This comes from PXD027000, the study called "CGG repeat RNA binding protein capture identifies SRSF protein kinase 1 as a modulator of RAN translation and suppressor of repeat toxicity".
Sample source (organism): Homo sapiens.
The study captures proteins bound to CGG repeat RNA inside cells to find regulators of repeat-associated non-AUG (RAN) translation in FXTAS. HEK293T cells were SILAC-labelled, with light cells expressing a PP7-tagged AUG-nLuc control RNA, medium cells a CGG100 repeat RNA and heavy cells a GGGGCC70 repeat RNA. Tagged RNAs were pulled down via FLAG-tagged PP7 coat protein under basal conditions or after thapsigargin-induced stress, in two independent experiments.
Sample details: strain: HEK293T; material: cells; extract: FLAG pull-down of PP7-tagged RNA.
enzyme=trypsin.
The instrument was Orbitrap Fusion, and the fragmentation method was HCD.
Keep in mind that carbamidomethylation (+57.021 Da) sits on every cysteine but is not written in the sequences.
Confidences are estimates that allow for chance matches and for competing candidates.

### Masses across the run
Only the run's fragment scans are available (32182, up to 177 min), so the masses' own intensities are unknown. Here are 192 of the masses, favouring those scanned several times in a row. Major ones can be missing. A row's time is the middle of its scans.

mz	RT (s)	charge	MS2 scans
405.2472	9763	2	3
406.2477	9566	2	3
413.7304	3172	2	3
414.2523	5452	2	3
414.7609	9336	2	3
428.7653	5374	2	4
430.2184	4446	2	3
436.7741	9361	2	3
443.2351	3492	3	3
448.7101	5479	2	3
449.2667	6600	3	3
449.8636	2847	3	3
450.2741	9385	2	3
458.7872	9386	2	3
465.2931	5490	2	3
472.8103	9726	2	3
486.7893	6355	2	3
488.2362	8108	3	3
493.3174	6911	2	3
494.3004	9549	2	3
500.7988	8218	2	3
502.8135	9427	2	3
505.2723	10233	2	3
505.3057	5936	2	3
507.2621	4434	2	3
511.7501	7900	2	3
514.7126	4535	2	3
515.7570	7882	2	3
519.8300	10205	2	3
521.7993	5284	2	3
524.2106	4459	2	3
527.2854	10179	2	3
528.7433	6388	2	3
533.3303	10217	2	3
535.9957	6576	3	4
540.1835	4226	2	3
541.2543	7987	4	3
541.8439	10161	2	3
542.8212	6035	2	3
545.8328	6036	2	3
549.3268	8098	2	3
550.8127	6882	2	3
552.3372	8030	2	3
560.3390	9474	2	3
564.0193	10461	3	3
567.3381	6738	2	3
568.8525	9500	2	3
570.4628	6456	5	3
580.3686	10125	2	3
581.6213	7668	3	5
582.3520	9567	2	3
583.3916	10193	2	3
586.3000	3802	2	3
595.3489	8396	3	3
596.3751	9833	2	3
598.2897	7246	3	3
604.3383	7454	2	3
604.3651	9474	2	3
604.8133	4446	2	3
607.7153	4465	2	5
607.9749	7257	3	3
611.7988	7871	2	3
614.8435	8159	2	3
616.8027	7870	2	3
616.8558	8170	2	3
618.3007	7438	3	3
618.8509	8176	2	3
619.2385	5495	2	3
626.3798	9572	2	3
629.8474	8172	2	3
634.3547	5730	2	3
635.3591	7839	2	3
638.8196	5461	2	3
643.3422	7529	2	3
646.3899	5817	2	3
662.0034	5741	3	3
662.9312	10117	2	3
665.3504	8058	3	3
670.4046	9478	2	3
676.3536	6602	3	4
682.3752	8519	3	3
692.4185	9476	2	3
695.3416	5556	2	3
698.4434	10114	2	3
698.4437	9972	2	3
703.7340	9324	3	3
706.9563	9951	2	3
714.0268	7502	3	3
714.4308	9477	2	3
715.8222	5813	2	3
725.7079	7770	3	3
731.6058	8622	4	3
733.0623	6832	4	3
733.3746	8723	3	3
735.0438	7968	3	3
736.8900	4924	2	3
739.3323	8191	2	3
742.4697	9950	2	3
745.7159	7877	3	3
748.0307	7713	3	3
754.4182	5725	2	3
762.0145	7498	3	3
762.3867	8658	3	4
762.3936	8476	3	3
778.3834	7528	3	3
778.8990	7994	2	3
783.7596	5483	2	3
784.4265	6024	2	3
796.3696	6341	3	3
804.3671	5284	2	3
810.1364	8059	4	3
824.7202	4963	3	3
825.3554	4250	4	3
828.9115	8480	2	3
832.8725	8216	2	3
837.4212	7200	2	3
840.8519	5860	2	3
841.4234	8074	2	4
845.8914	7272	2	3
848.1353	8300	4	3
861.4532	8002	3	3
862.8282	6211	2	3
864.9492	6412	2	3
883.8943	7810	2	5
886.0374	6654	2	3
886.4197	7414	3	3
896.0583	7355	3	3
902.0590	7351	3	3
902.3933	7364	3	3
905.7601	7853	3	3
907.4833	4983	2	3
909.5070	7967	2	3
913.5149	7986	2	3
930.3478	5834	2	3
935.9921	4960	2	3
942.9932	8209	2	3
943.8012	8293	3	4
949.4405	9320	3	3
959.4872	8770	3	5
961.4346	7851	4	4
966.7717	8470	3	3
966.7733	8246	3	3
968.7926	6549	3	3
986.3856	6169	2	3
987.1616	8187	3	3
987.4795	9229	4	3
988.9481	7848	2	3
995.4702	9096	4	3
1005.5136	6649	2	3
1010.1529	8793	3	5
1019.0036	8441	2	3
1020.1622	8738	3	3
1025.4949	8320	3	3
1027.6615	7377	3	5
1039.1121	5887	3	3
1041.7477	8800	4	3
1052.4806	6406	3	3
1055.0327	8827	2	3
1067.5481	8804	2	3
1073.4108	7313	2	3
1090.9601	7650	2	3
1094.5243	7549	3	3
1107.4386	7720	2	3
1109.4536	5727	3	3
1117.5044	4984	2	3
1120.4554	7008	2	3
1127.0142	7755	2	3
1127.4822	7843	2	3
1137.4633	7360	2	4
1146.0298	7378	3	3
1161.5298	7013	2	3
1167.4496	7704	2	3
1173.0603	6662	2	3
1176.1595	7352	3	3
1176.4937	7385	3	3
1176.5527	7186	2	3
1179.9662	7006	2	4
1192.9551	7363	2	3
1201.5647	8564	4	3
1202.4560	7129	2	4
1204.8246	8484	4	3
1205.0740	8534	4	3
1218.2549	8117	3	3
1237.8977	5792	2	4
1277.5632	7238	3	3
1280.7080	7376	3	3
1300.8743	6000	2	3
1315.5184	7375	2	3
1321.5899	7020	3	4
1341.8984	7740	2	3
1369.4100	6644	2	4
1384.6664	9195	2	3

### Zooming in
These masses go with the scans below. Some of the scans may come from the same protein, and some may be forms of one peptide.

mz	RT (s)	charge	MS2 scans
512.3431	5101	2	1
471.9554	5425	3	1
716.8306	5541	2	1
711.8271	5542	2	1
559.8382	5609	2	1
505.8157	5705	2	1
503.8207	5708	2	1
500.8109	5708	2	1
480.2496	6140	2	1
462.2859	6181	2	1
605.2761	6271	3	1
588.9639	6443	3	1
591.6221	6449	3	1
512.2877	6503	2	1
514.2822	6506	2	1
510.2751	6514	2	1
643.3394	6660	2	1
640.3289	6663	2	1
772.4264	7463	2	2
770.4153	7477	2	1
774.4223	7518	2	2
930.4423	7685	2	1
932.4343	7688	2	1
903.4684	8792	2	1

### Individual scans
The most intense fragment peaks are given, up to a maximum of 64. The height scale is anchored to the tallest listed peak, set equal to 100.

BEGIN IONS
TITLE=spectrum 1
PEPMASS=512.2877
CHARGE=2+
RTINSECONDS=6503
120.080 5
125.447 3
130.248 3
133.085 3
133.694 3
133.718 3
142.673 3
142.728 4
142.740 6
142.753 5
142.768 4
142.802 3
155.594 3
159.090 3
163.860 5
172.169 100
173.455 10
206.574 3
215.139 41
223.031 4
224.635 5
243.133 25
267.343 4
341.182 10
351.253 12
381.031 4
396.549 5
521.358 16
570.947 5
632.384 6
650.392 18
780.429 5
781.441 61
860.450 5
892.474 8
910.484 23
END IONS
Best hit: LEMEGITVK[Label:2H(4)]
Confidence: very high, 99%
Annotated peaks: 215.139 (a2); 243.133 (b2); 351.253 (y3); 521.358 (y5); 632.384 (y6-H2O); 781.441 (y7); 892.474 (y8-H2O); 910.484 (y8)

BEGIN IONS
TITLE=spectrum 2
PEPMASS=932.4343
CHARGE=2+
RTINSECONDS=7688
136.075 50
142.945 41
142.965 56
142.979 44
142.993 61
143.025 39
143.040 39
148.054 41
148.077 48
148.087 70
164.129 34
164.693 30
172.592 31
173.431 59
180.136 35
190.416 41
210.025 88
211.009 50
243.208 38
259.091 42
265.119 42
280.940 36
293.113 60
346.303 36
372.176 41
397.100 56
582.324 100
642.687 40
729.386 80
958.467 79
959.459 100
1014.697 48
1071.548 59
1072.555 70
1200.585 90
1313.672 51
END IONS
Best hit: YEEELEINDFPQTAR[Label:13C(6)15N(4)]
Confidence: very high, 99%
Annotated peaks: 136.075 (immonium Y); 265.119 (a2); 293.113 (b2); 372.176 (EEL internal); 582.324 (y5); 729.386 (y6); 958.467 (y8); 1071.548 (y9); 1072.555 (y9 13C); 1200.585 (y10); 1313.672 (y11)

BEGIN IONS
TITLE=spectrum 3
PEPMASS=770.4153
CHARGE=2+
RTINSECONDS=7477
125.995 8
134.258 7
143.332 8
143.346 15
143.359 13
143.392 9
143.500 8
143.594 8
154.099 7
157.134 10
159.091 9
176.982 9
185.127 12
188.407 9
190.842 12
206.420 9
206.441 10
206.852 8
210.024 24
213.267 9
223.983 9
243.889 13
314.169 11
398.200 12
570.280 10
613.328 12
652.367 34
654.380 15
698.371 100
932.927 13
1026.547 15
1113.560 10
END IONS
Best hit: ALELSGTAVPPDLEK
Confidence: high, 90%
Annotated peaks: 157.134 (a2); 185.127 (b2); 314.169 (b3); 698.371 (y6); 1026.547 (y10); 1113.560 (y11)

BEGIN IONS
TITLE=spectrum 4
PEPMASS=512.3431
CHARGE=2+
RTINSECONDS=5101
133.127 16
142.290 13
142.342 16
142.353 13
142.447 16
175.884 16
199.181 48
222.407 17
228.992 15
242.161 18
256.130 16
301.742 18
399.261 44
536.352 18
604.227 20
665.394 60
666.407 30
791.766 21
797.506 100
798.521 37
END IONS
Best hit: LIK[Label:2H(4)]EELIR[Label:13C(6)]
Confidence: moderate, 65%
Annotated peaks: 199.181 (a2); 399.261 (y6(2+)); 536.352 (y4); 665.394 (y5); 797.506 (y6)

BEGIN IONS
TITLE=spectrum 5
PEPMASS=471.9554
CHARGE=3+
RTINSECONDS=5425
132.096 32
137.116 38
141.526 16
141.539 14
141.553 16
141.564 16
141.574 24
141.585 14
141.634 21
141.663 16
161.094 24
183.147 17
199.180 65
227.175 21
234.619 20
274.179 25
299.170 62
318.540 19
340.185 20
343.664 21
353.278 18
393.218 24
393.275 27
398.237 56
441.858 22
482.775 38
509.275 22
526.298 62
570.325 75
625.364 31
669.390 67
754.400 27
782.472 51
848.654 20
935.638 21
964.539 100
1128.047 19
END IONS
Best hit: ILSK[Label:13C(6)15N(2)]PIEVQVGGR[Label:13C(6)15N(4)]
Confidence: very high, 99%
Annotated peaks: 141.574 (y3-NH3(2+)); 199.180 (a2); 227.175 (b2); 299.170 (y3); 340.185 (PIE internal); 398.237 (y4); 482.775 (y9(2+)); 509.275 (y5-NH3); 526.298 (y5); 625.364 (y6); 754.400 (y7); 964.539 (y9)

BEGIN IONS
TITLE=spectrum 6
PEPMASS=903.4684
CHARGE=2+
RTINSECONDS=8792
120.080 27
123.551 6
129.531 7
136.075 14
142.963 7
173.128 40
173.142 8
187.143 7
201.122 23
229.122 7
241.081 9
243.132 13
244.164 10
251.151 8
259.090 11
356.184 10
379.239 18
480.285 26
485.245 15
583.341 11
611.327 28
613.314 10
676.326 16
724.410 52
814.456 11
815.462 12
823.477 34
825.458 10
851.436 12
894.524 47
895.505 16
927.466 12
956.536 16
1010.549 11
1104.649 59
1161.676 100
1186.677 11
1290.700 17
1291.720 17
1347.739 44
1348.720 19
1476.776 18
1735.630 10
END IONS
Best hit: SLEEGEGPIAVIMTPTR[Label:13C(6)]
Confidence: very high, 99%
Annotated peaks: 173.128 (a2); 201.122 (b2); 241.081 (EE-H2O internal); 243.132 (LE internal); 259.090 (EE internal); 379.239 (y3); 480.285 (y4); 611.327 (y5); 724.410 (y6); 823.477 (y7); 851.436 (y16-NH3(2+)); 894.524 (y8); 1104.649 (y10); 1161.676 (y11); 1290.700 (y12); 1347.739 (y13); 1476.776 (y14)

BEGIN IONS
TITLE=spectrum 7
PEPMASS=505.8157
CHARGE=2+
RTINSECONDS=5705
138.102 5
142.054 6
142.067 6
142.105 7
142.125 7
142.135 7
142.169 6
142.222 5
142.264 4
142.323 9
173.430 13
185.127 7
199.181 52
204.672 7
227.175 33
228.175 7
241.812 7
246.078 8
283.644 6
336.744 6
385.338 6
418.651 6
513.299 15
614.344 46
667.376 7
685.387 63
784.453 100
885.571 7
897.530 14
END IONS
Best hit: LLVATSVAAR[Label:13C(6)15N(4)]
Confidence: very high, 99%
Annotated peaks: 185.127 (y1); 199.181 (a2); 227.175 (b2); 513.299 (y5); 614.344 (y6); 667.376 (y7-H2O); 685.387 (y7); 784.453 (y8); 897.530 (y9)

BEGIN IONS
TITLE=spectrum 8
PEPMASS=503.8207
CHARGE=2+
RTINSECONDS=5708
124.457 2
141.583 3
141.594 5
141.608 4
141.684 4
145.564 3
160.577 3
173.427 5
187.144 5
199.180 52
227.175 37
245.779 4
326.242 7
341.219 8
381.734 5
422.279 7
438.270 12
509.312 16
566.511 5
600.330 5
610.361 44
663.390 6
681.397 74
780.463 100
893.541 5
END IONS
Against scan 7, the neutral mass is about 3.99 Da lighter. Shared peaks include scan 7's b2. Moved by the same mass: that scan's y5 to 509.312, y6 to 610.361, y7 to 681.397, y8 to 780.463, y9 to 893.541.
Best hit: LLVATSVAAR[Label:13C(6)]
Confidence: very high, 99%
Annotated peaks: 199.180 (a2); 227.175 (b2); 326.242 (b3); 381.734 (y8-H2O(2+)); 422.279 (y4); 438.270 (y9-H2O(2+)); 509.312 (y5); 610.361 (y6); 663.390 (y7-H2O); 681.397 (y7); 780.463 (y8); 893.541 (y9)

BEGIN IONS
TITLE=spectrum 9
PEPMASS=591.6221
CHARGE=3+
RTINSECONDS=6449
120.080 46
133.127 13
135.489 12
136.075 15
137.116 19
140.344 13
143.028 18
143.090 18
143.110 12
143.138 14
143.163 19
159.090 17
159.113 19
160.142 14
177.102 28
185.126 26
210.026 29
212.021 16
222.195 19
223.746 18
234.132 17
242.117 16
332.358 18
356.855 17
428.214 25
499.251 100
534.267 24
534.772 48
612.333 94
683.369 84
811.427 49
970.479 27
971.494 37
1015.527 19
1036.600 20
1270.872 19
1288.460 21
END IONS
Best hit: GFK[Label:13C(6)15N(2)]FDETEQALANER[Label:13C(6)15N(4)]
Confidence: high, 90%
Annotated peaks: 120.080 (immonium F); 177.102 (a2); 185.126 (y1); 428.214 (y3); 499.251 (y4); 612.333 (y5); 683.369 (y6); 811.427 (y7)

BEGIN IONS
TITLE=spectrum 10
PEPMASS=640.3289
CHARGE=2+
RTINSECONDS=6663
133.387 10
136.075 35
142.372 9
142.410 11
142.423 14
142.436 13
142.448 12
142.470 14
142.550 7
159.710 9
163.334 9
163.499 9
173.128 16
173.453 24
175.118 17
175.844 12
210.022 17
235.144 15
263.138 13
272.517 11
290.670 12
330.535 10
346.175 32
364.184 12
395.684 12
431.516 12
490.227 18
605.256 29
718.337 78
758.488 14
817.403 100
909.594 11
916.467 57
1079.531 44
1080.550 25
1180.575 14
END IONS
Best hit: VTYVVLDEADR
Confidence: very high, 99%
Annotated peaks: 136.075 (immonium Y); 173.128 (a2); 175.118 (y1); 235.144 (YV-CO internal); 263.138 (YV internal); 346.175 (b3-H2O); 364.184 (b3); 490.227 (y4); 605.256 (y5); 718.337 (y6); 817.403 (y7); 916.467 (y8); 1079.531 (y9); 1180.575 (y10)

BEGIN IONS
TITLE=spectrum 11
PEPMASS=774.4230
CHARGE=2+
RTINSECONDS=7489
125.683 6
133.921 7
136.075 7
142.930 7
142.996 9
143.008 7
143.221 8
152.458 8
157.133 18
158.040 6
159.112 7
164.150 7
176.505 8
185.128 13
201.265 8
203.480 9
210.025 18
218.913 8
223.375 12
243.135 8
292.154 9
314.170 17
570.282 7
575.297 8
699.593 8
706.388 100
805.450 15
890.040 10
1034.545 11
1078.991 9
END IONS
Compared with scan 3, the neutral mass is about 8.02 Da heavier. Shared peaks include that scan's b2 and b3. Moved by the same mass: scan 3's y6 to 706.388, y10 to 1034.545.
Best hit: ALELSGTAVPPDLEK[Label:13C(6)15N(2)]
Confidence: high, 90%
Annotated peaks: 157.133 (a2); 185.128 (b2); 243.135 (LE internal); 314.170 (b3); 706.388 (y6); 805.450 (y7); 1034.545 (y10)

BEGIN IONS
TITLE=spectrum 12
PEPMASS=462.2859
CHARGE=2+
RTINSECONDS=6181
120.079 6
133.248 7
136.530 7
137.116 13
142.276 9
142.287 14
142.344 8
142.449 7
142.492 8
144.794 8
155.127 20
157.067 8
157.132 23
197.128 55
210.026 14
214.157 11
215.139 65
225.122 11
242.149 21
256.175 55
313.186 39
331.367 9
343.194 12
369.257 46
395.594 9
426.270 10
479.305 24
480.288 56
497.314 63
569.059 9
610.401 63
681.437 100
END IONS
Best hit: ELALQITK[Label:13C(6)15N(2)]
Confidence: very high, 99%
Annotated peaks: 137.116 (y1-H2O); 155.127 (y1); 215.139 (a2); 225.122 (b2-H2O); 242.149 (LQ internal); 256.175 (y2); 313.186 (ALQ internal); 343.194 (QIT internal); 369.257 (y3); 426.270 (LALQ internal); 479.305 (y4-H2O); 480.288 (y4-NH3); 497.314 (y4); 610.401 (y5); 681.437 (y6)

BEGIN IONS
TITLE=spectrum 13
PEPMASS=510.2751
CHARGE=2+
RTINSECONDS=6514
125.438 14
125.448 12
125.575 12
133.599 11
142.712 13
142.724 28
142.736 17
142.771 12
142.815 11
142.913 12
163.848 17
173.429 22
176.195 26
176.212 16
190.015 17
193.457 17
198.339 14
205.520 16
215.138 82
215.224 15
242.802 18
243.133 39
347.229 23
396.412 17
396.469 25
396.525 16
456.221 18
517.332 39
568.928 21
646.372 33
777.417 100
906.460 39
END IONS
Against scan 1, the neutral mass is about 4.03 Da lighter. Shared peaks include that scan's b2. Shifted by that mass: scan 1's y3 to 347.229, y5 to 517.332, y7 to 777.417, y8 to 906.460.
Best hit: LEMEGITVK
Confidence: very high, 99%
Annotated peaks: 215.138 (a2); 243.133 (b2); 347.229 (y3); 517.332 (y5); 646.372 (y6); 777.417 (y7); 906.460 (y8)

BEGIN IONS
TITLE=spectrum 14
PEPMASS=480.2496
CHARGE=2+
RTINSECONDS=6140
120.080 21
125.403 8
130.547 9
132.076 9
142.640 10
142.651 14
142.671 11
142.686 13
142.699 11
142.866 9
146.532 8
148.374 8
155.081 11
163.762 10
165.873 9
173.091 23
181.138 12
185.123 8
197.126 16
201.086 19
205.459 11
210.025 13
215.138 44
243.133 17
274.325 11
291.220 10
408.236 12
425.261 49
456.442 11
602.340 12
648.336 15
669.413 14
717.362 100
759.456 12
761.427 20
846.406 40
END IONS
Best hit: IEYEPFR[Label:13C(6)]
Confidence: high, 95%
Annotated peaks: 120.080 (immonium F); 181.138 (y1); 215.138 (a2); 243.133 (b2); 408.236 (y3-NH3); 425.261 (y3); 717.362 (y5); 846.406 (y6)

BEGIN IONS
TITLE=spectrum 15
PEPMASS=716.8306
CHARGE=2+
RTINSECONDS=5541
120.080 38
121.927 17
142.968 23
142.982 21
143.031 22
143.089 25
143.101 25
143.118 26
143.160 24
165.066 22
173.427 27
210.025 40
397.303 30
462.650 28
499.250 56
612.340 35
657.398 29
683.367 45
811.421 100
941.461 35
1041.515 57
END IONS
Against scan 9, the neutral mass is about 340.20 Da lighter. Shared peaks include that scan's y4, y5, y6 and y7.
Best hit: FDETEQALANER[Label:13C(6)15N(4)]
Confidence: high, 90%
Annotated peaks: 120.080 (immonium F); 499.250 (y4); 612.340 (y5); 683.367 (y6); 811.421 (y7); 1041.515 (y9)

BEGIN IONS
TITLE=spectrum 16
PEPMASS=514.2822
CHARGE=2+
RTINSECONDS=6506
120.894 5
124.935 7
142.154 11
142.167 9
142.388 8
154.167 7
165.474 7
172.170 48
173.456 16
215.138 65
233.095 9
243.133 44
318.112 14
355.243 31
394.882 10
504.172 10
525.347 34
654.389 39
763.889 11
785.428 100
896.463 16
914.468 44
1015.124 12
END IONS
Against scan 13, the neutral mass is about 8.01 Da heavier. Recurring here: scan 13's b2. Moved by the same mass: that scan's y3 to 355.243, y5 to 525.347, y6 to 654.389, y7 to 785.428, y8 to 914.468.
Best hit: LEMEGITVK[Label:13C(6)15N(2)]
Confidence: very high, 99%
Annotated peaks: 215.138 (a2); 243.133 (b2); 318.112 (MEG internal); 355.243 (y3); 525.347 (y5); 654.389 (y6); 785.428 (y7); 896.463 (y8-H2O); 914.468 (y8)

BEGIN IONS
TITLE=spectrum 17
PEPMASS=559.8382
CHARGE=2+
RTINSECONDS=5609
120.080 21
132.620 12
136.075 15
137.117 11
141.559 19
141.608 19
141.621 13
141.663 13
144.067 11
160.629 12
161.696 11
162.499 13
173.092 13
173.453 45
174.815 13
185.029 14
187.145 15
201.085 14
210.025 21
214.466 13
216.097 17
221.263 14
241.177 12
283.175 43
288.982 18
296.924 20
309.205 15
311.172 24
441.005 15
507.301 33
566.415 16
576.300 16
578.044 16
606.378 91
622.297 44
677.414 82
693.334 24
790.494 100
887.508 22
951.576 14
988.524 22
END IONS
Best hit: GGTILAPTVSAK[Label:2H(4)]
Confidence: moderate, 80%
Annotated peaks: 216.097 (b3); 309.205 (y3); 311.172 (b4-H2O); 606.378 (y6); 677.414 (y7); 790.494 (y8)

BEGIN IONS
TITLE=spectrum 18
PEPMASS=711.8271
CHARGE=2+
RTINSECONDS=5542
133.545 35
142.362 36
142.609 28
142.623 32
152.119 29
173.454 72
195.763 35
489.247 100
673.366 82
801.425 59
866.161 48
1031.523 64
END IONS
Relative to scan 15, this peptide measures about 10.01 Da lighter. Moved by the same mass: scan 15's y4 to 489.247, y6 to 673.366, y7 to 801.425, y9 to 1031.523.
Best hit: FDETEQALANER
Confidence: high, 90%
Annotated peaks: 489.247 (y4); 673.366 (y6); 801.425 (y7); 1031.523 (y9)

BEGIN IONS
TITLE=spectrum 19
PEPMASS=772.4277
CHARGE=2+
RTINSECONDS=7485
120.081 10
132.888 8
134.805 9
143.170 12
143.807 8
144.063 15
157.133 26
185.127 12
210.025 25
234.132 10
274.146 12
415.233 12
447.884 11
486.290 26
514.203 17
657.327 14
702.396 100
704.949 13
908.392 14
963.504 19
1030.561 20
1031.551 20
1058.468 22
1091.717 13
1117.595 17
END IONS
Relative to scan 3, the neutral mass is about 4.02 Da heavier. Recurring here: that scan's b2. Moved by the same mass: that scan's y6 to 702.396, y10 to 1030.561, y11 to 1117.595.
Best hit: ALELSGTAVPPDLEK[Label:2H(4)]
Confidence: high, 85%
Annotated peaks: 157.133 (a2); 185.127 (b2); 702.396 (y6); 1030.561 (y10); 1117.595 (y11)

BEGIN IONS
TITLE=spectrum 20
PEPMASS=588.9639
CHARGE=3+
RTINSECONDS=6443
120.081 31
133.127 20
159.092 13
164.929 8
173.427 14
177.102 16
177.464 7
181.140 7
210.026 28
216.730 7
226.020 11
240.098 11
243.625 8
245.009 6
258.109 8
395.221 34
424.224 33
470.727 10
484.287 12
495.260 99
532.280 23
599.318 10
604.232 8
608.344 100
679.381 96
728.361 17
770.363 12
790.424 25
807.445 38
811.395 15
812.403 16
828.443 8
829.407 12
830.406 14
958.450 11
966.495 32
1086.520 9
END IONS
Best hit: GFK[Label:2H(4)]FDETEQALANER[Label:13C(6)]
Confidence: very high, 99%
Annotated peaks: 120.081 (immonium F); 177.102 (a2); 181.140 (y1); 240.098 (EQ-H2O internal); 258.109 (EQ internal); 395.221 (y7-H2O(2+)); 424.224 (y3); 470.727 (b8-H2O(2+)); 484.287 (b4); 495.260 (y4); 599.318 (b5); 608.344 (y5); 679.381 (y6); 728.361 (b6); 790.424 (y7-NH3); 807.445 (y7); 811.395 (b7-H2O); 829.407 (b7); 958.450 (b8); 1086.520 (b9)

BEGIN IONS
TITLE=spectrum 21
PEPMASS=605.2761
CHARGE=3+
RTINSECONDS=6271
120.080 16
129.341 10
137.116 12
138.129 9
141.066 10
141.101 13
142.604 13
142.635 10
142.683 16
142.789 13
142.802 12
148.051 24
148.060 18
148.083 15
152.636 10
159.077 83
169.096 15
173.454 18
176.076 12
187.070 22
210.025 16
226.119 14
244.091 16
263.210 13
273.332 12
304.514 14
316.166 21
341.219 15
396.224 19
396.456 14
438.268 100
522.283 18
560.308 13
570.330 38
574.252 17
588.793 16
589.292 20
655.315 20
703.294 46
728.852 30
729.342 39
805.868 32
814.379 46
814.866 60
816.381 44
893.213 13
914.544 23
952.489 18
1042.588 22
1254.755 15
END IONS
Best hit: DAGNFDQNK[Label:13C(6)15N(2)]LEEEMR[Label:13C(6)15N(4)]
Confidence: very high, 99%
Annotated peaks: 120.080 (immonium F); 159.077 (a2); 187.070 (b2); 244.091 (b3); 316.166 (y2); 574.252 (y4); 588.793 (y9-H2O(2+)); 589.292 (y9-NH3(2+)); 655.315 (y10(2+)); 703.294 (y5); 728.852 (y11(2+)); 805.868 (y13-NH3(2+)); 814.379 (y13(2+)); 816.381 (y6); 952.489 (y7)

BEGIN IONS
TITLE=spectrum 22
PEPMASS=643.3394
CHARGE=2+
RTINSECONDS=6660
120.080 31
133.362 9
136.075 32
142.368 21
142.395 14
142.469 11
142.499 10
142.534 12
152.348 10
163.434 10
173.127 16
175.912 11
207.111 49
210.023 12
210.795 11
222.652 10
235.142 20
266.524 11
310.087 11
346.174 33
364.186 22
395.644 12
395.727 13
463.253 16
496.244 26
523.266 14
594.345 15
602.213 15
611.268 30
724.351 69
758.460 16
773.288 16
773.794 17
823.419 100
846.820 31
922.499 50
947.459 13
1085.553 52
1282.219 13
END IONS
Relative to scan 10, the neutral mass is about 6.02 Da heavier. Recurring here: scan 10's b3. Moved by the same mass: that scan's y4 to 496.244, y5 to 611.268, y6 to 724.351, y7 to 823.419, y8 to 922.499.
Best hit: VTYVVLDEADR[Label:13C(6)]
Confidence: very high, 99%
Annotated peaks: 136.075 (immonium Y); 173.127 (a2); 346.174 (b3-H2O); 364.186 (b3); 463.253 (b4); 496.244 (y4); 611.268 (y5); 724.351 (y6); 823.419 (y7); 922.499 (y8); 1085.553 (y9)

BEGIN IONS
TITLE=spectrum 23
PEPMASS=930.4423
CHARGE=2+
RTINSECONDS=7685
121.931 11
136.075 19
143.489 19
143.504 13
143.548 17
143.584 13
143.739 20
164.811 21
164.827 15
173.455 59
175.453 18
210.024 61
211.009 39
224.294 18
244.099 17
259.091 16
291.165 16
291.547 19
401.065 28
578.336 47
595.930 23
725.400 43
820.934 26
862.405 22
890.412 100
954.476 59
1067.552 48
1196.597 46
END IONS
Compared with scan 2, this peptide measures about 3.98 Da lighter. Moved by the same mass: scan 2's y5 to 578.336, y6 to 725.400, y8 to 954.476, y9 to 1067.552, y10 to 1196.597.
Best hit: YEEELEINDFPQTAR[Label:13C(6)]
Confidence: high, 90%
Annotated peaks: 136.075 (immonium Y); 578.336 (y5); 725.400 (y6); 954.476 (y8); 1067.552 (y9); 1196.597 (y10)

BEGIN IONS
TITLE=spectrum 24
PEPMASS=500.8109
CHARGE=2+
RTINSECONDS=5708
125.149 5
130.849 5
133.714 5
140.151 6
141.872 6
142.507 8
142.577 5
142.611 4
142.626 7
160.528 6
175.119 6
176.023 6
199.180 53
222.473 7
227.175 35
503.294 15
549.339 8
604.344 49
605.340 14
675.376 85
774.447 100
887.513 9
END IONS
Against scan 8, this peptide measures about 6.02 Da lighter. Shared peaks include that scan's b2. Shifted by that mass: that scan's y5 to 503.294, y6 to 604.344, y7 to 675.376, y8 to 774.447.
Best hit: LLVATSVAAR
Confidence: very high, 99%
Annotated peaks: 175.119 (y1); 199.180 (a2); 227.175 (b2); 503.294 (y5); 604.344 (y6); 675.376 (y7); 774.447 (y8)

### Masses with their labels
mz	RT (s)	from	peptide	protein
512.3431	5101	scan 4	LIK[Label:2H(4)]EELIR[Label:13C(6)] (uncertain)	DDX46 (or a close relative), if the peptide is right
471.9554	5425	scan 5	ILSK[Label:13C(6)15N(2)]PIEVQVGGR[Label:13C(6)15N(4)]	DDX46
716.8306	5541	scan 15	FDETEQALANER[Label:13C(6)15N(4)]	DDX46
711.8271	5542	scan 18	FDETEQALANER	DDX46
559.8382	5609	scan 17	GGTILAPTVSAK[Label:2H(4)] (uncertain)	DDX46, if the peptide is right
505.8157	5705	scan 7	LLVATSVAAR[Label:13C(6)15N(4)]	DDX46
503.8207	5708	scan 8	LLVATSVAAR[Label:13C(6)]	DDX46
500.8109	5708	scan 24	LLVATSVAAR	DDX46
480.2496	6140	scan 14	IEYEPFR[Label:13C(6)]	DDX46
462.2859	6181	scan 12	ELALQITK[Label:13C(6)15N(2)]	DDX46
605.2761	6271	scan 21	DAGNFDQNK[Label:13C(6)15N(2)]LEEEMR[Label:13C(6)15N(4)]	DDX46
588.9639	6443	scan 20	GFK[Label:2H(4)]FDETEQALANER[Label:13C(6)]	DDX46
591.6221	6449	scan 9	GFK[Label:13C(6)15N(2)]FDETEQALANER[Label:13C(6)15N(4)]	DDX46
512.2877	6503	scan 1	LEMEGITVK[Label:2H(4)]	DDX46
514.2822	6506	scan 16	LEMEGITVK[Label:13C(6)15N(2)]	DDX46
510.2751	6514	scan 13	LEMEGITVK	DDX46
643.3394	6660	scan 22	VTYVVLDEADR[Label:13C(6)]	DDX46
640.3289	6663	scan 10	VTYVVLDEADR	DDX46
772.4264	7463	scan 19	ALELSGTAVPPDLEK[Label:2H(4)]	DDX46
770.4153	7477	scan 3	ALELSGTAVPPDLEK	DDX46
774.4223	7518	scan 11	ALELSGTAVPPDLEK[Label:13C(6)15N(2)]	DDX46
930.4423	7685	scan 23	YEEELEINDFPQTAR[Label:13C(6)]	DDX46
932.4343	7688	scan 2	YEEELEINDFPQTAR[Label:13C(6)15N(4)]	DDX46
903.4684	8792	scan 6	SLEEGEGPIAVIMTPTR[Label:13C(6)]	DDX46

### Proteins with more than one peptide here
- Scans 1, 2, 3, 5, 6, 7, 8, 9, 10, 11, 12, 13, 14, 15, 16, 18, 19, 20, 21, 22, 23 and 24: 12 peptides of Probable ATP-dependent RNA helicase DDX46 (DDX46, Q7L014). These scans cover residues 147-161, 326-332, 355-363, 439-463, 523-533, 574-586, 672-681, 737-751, 777-791 and 932-946 of its 1031 residues. Scans 4 and 17 may belong here too.